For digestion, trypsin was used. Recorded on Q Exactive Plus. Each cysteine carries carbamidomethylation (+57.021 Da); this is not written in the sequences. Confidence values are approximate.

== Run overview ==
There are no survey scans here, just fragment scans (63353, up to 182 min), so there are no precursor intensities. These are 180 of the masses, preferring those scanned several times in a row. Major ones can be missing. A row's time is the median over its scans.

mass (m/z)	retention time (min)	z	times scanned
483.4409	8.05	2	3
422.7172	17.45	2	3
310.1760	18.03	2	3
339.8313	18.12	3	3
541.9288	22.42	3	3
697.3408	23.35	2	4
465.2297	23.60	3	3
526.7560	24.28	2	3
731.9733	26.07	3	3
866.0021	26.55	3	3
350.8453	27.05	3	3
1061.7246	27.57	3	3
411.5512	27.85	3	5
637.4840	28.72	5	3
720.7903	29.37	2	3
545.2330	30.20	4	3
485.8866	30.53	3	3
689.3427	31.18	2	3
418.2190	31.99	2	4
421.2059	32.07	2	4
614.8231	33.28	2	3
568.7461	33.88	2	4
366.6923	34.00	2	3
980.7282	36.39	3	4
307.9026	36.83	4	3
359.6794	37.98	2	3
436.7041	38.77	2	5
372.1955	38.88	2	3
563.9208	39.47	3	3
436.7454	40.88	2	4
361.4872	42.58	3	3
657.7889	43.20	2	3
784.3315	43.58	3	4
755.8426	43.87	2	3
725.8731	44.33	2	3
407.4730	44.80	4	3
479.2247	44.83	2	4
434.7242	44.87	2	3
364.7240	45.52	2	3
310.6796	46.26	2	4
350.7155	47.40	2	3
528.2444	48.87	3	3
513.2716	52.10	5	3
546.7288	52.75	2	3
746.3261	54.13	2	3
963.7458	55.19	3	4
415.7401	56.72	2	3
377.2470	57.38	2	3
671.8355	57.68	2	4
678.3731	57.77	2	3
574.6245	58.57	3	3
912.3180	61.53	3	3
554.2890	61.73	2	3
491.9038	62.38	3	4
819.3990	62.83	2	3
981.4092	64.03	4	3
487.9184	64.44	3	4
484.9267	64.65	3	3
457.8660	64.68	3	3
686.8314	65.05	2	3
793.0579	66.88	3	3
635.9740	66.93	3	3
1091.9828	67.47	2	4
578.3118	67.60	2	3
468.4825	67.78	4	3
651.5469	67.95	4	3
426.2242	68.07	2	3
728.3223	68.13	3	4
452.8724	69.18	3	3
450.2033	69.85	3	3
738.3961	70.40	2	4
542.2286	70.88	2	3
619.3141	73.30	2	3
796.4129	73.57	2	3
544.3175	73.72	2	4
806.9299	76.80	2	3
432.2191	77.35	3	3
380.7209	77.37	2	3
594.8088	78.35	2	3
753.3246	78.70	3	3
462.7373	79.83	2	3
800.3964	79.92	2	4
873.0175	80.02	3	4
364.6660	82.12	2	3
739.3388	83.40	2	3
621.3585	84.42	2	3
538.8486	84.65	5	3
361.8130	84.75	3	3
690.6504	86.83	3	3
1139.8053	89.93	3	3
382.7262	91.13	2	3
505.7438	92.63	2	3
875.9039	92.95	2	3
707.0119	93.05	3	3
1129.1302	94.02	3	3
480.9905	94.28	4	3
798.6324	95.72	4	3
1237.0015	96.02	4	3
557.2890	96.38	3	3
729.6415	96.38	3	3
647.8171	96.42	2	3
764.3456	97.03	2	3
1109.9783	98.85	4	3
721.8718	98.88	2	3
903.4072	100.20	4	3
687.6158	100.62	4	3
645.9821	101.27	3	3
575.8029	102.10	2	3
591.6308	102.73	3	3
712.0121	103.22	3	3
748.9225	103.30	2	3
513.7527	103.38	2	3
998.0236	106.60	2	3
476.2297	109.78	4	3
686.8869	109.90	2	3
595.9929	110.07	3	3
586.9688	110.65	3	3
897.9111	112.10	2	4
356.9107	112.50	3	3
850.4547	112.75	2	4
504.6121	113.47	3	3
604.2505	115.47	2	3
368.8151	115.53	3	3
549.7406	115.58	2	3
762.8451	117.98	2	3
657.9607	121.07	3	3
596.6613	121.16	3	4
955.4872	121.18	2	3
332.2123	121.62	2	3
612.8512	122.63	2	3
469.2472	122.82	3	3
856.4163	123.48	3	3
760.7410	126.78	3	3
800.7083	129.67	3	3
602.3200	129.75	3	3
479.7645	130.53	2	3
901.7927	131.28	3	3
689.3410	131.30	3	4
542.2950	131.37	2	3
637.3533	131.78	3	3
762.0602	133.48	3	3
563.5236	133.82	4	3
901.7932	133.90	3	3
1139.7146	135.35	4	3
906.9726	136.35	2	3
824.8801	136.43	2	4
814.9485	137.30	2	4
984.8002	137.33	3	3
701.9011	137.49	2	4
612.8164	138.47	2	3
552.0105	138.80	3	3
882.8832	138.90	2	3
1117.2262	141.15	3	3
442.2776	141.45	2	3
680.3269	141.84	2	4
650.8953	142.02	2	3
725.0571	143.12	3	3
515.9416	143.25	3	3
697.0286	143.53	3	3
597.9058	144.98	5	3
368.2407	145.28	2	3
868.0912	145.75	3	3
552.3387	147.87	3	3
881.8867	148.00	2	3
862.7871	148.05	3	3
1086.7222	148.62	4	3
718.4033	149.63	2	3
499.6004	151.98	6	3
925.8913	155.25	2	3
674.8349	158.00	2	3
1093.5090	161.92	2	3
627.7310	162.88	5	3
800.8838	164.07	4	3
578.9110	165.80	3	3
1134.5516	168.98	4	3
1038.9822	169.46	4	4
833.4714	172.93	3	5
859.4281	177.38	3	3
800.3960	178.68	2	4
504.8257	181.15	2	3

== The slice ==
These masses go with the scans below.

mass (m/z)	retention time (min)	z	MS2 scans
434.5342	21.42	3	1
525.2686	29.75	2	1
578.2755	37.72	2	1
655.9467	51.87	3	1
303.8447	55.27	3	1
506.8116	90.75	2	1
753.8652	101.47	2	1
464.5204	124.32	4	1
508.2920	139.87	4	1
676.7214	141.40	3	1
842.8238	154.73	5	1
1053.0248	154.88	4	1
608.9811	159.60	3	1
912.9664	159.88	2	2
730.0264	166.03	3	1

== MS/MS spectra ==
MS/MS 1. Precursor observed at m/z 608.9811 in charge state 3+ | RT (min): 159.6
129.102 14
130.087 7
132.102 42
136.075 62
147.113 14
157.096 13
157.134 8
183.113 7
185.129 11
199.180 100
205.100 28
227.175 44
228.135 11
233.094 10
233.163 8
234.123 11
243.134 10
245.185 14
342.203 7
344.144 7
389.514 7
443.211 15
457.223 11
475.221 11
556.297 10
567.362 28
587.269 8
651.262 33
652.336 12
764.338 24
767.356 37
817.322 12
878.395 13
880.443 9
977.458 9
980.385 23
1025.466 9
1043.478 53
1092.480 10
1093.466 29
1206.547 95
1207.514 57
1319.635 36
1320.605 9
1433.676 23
Peak identities: [(132.102, "y1"), (136.075, "Imm-Y"), (199.180, "a2"), (227.175, "b2"), (228.135, "int(LN)"), (245.185, "y2"), (342.203, "b3"), (344.144, "int(LDD)"), (443.211, "int(LDDV)"), (457.223, "b4"), (556.297, "b5"), (880.443, "y7-NH3"), (1025.466, "b9-H2O"), (1043.478, "b9"), (1206.547, "b10"), (1319.635, "b11"), (1433.676, "b12")]
Putative peptide: ILDDVKEDDYLNFIL (confidence 0.99)

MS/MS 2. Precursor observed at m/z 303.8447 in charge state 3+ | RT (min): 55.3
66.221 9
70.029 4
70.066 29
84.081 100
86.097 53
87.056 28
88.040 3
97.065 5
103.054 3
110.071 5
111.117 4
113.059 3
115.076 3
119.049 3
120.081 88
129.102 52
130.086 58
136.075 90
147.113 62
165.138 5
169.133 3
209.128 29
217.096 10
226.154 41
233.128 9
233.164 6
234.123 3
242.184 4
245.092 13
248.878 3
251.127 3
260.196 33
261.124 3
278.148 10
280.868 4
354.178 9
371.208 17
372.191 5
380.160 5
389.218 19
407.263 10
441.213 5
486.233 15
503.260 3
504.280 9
Peak identities: [(70.066, "Imm-P"), (84.081, "Imm-K-NH3"), (86.097, "Imm-L/I"), (87.056, "Imm-N"), (120.081, "Imm-F"), (129.102, "y1-H2O"), (130.086, "y1-NH3"), (136.075, "Imm-Y"), (147.113, "y1"), (209.128, "b2-NH3"), (226.154, "b2"), (233.128, "int(PY-CO)"), (242.184, "y2-H2O"), (260.196, "y2"), (261.124, "int(PY)"), (371.208, "b3-H2O"), (372.191, "b3-NH3"), (389.218, "b3"), (407.263, "y3"), (486.233, "b4-NH3"), (503.260, "b4"), (504.280, "y4-NH3")]
Putative peptide: KPYNFLK (confidence 0.99)

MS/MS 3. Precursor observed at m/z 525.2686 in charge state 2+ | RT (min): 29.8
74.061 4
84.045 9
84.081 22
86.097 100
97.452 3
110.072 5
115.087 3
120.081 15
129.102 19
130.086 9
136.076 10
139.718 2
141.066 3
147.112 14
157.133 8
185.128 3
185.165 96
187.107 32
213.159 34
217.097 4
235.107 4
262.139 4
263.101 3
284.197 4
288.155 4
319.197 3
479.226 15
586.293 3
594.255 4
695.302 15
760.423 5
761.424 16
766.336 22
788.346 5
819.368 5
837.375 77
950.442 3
Peak identities: [(74.061, "Imm-T"), (84.081, "Imm-K-NH3"), (86.097, "Imm-L/I"), (129.102, "y1-H2O"), (130.086, "y1-NH3"), (147.112, "y1"), (157.133, "int(IA-CO)"), (185.128, "int(IA)"), (185.165, "a2"), (213.159, "b2"), (284.197, "b3"), (319.197, "y3"), (479.226, "y4"), (594.255, "y5"), (695.302, "y6"), (766.336, "y7"), (819.368, "y8-H2O"), (837.375, "y8")]
Putative peptide: VIAATDCTAK (confidence 0.99)

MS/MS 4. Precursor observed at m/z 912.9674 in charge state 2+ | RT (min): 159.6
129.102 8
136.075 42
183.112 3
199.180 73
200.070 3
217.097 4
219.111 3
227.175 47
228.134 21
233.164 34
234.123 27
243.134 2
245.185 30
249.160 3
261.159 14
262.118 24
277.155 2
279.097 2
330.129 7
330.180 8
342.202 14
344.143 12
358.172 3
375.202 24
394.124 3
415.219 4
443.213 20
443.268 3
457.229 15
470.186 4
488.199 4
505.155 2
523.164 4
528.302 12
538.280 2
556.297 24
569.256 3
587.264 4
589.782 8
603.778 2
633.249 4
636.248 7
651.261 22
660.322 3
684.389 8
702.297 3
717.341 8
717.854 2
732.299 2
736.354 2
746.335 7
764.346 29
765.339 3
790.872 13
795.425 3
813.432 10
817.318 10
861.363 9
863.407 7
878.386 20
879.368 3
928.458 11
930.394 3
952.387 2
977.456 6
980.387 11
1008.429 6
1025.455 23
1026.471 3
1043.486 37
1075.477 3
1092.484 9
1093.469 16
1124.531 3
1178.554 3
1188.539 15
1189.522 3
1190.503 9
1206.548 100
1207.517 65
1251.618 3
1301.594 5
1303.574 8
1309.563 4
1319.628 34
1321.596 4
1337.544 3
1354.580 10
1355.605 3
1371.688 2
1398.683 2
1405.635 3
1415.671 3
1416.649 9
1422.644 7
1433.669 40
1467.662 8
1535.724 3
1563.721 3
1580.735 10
The same neutral mass as scan 1, at another charge and at about the same time. The peaks in common include that scan's b3, b4, b5, b9, b10, b11, b12 and y2.
Peak identities: [(136.075, "Imm-Y"), (199.180, "a2"), (227.175, "b2"), (228.134, "int(LN)"), (233.164, "int(FI-CO)"), (234.123, "int(NF-CO)"), (245.185, "y2"), (249.160, "int(YL-CO)"), (261.159, "int(FI)"), (262.118, "int(NF)"), (277.155, "int(YL)"), (279.097, "int(DY)"), (330.129, "int(DDV)"), (342.202, "b3"), (344.143, "int(LDD)"), (375.202, "int(LNF)"), (394.124, "int(DDY)"), (443.213, "int(LDDV)"), (457.229, "b4"), (488.199, "int(KEDD)"), (523.164, "int(EDDY)"), (528.302, "a5"), (538.280, "b5-H2O"), (556.297, "b5"), (603.778, "b10(2+)"), (660.322, "b11(2+)"), (684.389, "b6"), (717.341, "b12(2+)"), (790.872, "b13(2+)"), (795.425, "b7-H2O"), (813.432, "b7"), (928.458, "b8"), (1043.486, "b9"), (1178.554, "a10"), (1188.539, "b10-H2O"), (1189.522, "b10-NH3"), (1206.548, "b10"), (1251.618, "y10-H2O"), (1319.628, "b11"), (1415.671, "b12-H2O"), (1416.649, "b12-NH3"), (1433.669, "b12"), (1563.721, "b13-NH3"), (1580.735, "b13")]
Putative peptide: ILDDVKEDDYLNFIL (confidence 0.99)

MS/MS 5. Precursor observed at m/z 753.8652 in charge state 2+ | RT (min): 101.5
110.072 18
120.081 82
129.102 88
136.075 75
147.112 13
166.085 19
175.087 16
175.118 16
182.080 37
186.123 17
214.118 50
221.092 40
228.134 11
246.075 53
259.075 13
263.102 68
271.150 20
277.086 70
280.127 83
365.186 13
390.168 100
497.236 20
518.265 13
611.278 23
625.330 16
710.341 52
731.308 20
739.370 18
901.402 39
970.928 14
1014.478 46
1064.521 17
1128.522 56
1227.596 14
Peak identities: nothing assigned
Putative peptide: no peptide assigned

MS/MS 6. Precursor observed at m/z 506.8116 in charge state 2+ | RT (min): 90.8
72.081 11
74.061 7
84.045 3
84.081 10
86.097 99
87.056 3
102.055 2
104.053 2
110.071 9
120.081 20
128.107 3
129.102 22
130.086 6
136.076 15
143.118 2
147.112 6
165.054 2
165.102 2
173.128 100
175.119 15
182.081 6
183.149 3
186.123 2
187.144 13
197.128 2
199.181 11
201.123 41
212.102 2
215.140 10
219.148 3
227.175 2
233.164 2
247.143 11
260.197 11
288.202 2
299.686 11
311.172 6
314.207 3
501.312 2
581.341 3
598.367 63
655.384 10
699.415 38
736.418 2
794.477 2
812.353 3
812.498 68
Peak identities: [(72.081, "Imm-V"), (74.061, "Imm-T"), (86.097, "Imm-L/I"), (87.056, "Imm-N"), (173.128, "a2"), (175.119, "y1"), (187.144, "int(IT-CO)"), (197.128, "int(IT-H2O)"), (199.181, "int(II-CO)"), (201.123, "b2"), (212.102, "int(PN)"), (215.140, "int(IT)"), (227.175, "int(II)"), (288.202, "y2"), (299.686, "y5(2+)"), (311.172, "int(PNV)"), (314.207, "b3"), (501.312, "y4"), (581.341, "y5-NH3"), (598.367, "y5"), (699.415, "y6"), (812.498, "y7")]
Putative peptide: SIITPNVLR (confidence 0.99)

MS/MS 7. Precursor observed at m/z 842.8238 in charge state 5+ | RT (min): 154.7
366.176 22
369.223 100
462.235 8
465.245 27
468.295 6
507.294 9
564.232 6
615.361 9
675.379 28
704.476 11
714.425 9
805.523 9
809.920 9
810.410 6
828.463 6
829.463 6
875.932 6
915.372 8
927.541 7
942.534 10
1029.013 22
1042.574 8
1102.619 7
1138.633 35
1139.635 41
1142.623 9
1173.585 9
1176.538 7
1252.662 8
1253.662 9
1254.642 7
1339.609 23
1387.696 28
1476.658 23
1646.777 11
Peak identities: [(462.235, "y3"), (704.476, "b6"), (805.523, "b7"), (810.410, "b15(2+)"), (875.932, "b16(2+)"), (1029.013, "y17(2+)"), (1173.585, "y20(2+)"), (1176.538, "y9"), (1339.609, "y10"), (1476.658, "y11"), (1646.777, "y13")]
Putative peptide: LKHLIVTPAGCGEQN[+0.9840]MIGMTPTVIAVHYLDQTEQWEK via the M+1 peak (confidence 0.70) or LKHLIVTPAGCGEQ[+0.9840]NMIGMTPTVIAVHYLDQTEQWEK via the M+1 peak (confidence 0.15) or LKHLIVTPAGCGEQNMIGMTPTVIAVHYLDQTEQWEK via the M+2 peak (confidence 0.05)

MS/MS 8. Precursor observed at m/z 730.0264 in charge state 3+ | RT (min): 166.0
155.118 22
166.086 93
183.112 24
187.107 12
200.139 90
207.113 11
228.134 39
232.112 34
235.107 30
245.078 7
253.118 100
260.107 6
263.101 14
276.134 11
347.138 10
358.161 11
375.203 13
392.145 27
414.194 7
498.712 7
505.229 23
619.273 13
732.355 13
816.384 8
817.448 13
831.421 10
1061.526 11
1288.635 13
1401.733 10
Peak identities: [(166.086, "y1"), (187.107, "int(VS)"), (200.139, "a2"), (228.134, "b2"), (232.112, "int(CV-CO)"), (235.107, "y2-H2O"), (245.078, "int(DE)"), (253.118, "y2"), (260.107, "int(CV)"), (263.101, "int(FD)"), (276.134, "int(FQ)"), (347.138, "int(CVS)"), (358.161, "int(DEL)"), (375.203, "b3"), (392.145, "int(FDE)"), (505.229, "int(LFDE)"), (619.273, "b5"), (732.355, "b6"), (831.421, "b7"), (1288.635, "b11"), (1401.733, "b12")]
Putative peptide: NLFDELVVDKDLFQCVSF (confidence 0.99)

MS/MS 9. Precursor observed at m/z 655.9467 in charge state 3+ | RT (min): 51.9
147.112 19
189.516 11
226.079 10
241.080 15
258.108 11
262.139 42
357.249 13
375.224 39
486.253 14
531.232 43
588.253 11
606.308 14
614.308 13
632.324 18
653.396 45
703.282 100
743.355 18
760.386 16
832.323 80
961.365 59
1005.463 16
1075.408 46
Peak identities: [(147.112, "y1"), (258.108, "int(QE)"), (262.139, "y2"), (375.224, "y3"), (486.253, "y4-NH3"), (531.232, "b4"), (588.253, "b5"), (614.308, "y5-H2O"), (632.324, "y5"), (703.282, "b6"), (743.355, "y6-NH3"), (760.386, "y6"), (832.323, "b7"), (961.365, "b8"), (1005.463, "y8"), (1075.408, "b9")]
Putative peptide: RVCDGDEENMQEQLDK (confidence 0.99)

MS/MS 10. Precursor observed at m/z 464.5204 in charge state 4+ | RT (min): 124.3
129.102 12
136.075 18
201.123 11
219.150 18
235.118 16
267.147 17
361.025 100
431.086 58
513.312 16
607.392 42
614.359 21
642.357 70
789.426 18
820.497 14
Peak identities: [(129.102, "y1-H2O"), (513.312, "b5"), (607.392, "y5"), (614.359, "a6"), (642.357, "b6"), (789.426, "b7"), (820.497, "y7")]
Putative peptide: RVLSGEFFVVNPHLLK (confidence 0.90)

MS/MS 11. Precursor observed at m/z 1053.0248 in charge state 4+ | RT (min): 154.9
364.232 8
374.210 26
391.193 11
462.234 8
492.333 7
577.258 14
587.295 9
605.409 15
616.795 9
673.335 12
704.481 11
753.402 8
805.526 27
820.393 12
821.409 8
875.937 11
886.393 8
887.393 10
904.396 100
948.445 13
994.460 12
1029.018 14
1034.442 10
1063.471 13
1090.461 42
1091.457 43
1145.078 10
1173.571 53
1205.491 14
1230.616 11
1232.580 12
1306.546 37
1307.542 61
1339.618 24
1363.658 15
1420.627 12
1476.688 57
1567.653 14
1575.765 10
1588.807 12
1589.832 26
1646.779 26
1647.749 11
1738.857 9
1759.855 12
Peak identities: [(364.232, "int(HLI)"), (462.234, "y3"), (492.333, "b4"), (587.295, "y14(3+)"), (605.409, "b5"), (704.481, "b6"), (805.526, "b7"), (820.393, "y6"), (875.937, "b16(2+)"), (948.445, "y7"), (1029.018, "y17(2+)"), (1063.471, "y8"), (1145.078, "y19(2+)"), (1173.571, "y20(2+)"), (1339.618, "y10"), (1476.688, "y11"), (1575.765, "y12"), (1646.779, "y13"), (1759.855, "y14")]
Putative peptide: LKHLIVTPAGCGEQN[+0.9840]MIGMTPTVIAVHYLDQTEQWEK (confidence 0.55) or LKHLIVTPAGCGEQ[+0.9840]NMIGMTPTVIAVHYLDQTEQWEK (confidence 0.30)

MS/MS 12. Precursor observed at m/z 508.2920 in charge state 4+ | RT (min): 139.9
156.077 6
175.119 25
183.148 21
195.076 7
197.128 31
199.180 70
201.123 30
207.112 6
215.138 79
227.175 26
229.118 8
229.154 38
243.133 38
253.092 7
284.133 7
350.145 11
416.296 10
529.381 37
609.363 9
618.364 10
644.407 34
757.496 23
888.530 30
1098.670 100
Peak identities: [(175.119, "y1"), (199.180, "a2"), (201.123, "int(ID-CO)"), (215.138, "int(LE-CO)"), (227.175, "b2"), (229.118, "int(ID)"), (243.133, "int(LE)"), (253.092, "int(DH)"), (350.145, "int(PDH)"), (416.296, "y3"), (529.381, "y4"), (609.363, "y10-H2O(2+)"), (618.364, "y10(2+)"), (644.407, "y5"), (757.496, "y6"), (888.530, "y7"), (1098.670, "y9")]
Putative peptide: ILEINPDHPIMIDLLKR (confidence 0.99)

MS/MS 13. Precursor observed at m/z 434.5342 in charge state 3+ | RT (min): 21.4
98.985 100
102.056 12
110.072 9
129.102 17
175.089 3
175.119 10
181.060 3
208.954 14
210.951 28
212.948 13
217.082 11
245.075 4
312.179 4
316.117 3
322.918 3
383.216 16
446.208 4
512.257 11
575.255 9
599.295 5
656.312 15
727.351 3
Peak identities: [(102.056, "Imm-E"), (110.072, "Imm-H"), (175.119, "y1"), (312.179, "y2"), (316.117, "int(ADE)"), (383.216, "y3"), (446.208, "b4"), (512.257, "y4"), (575.255, "b5"), (599.295, "y5"), (656.312, "y6"), (727.351, "y7")]
Putative peptide: KMADEAGSEAHR (confidence 0.99)

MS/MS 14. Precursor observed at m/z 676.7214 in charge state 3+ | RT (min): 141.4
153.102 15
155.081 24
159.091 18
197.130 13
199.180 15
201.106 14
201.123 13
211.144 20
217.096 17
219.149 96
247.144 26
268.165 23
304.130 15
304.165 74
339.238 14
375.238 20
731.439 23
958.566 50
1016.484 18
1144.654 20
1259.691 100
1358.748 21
Peak identities: [(155.081, "int(GP)"), (211.144, "int(PL)"), (219.149, "a2"), (247.144, "b2"), (268.165, "int(GPL)"), (304.165, "b3"), (731.439, "y7"), (958.566, "y9"), (1259.691, "y12"), (1358.748, "y13")]
Putative peptide: VFGVGPLVDSVNINALASKK (confidence 0.90)

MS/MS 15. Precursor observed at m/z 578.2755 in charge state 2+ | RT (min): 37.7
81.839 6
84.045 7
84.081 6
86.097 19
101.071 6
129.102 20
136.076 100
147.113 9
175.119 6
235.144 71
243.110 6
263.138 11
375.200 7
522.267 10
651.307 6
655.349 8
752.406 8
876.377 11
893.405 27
Peak identities: [(84.045, "Imm-E-H2O"), (84.081, "Imm-K-NH3"), (101.071, "Imm-Q"), (129.102, "y1-H2O"), (136.076, "Imm-Y"), (147.113, "y1"), (235.144, "a2"), (243.110, "int(NQ)"), (263.138, "b2"), (375.200, "y3"), (522.267, "y4"), (651.307, "y5"), (876.377, "y7-NH3"), (893.405, "y7")]
Putative peptide: YVNQEFNNK (confidence 0.99)

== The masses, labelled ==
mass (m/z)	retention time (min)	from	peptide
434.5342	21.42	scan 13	KMADEAGSEAHR
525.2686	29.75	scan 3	VIAATDCTAK
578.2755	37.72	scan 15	YVNQEFNNK
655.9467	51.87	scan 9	RVCDGDEENMQEQLDK
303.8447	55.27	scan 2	KPYNFLK
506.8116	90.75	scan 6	SIITPNVLR
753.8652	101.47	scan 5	not assigned
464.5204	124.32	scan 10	RVLSGEFFVVNPHLLK
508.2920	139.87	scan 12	ILEINPDHPIMIDLLKR
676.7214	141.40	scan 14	VFGVGPLVDSVNINALASKK
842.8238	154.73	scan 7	LKHLIVTPAGCGEQN[+0.9840]MIGMTPTVIAVHYLDQTEQWEK via the M+1 peak (uncertain)
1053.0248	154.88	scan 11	LKHLIVTPAGCGEQN[+0.9840]MIGMTPTVIAVHYLDQTEQWEK (uncertain)
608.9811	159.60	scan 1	ILDDVKEDDYLNFIL
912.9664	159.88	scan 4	ILDDVKEDDYLNFIL
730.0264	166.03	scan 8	NLFDELVVDKDLFQCVSF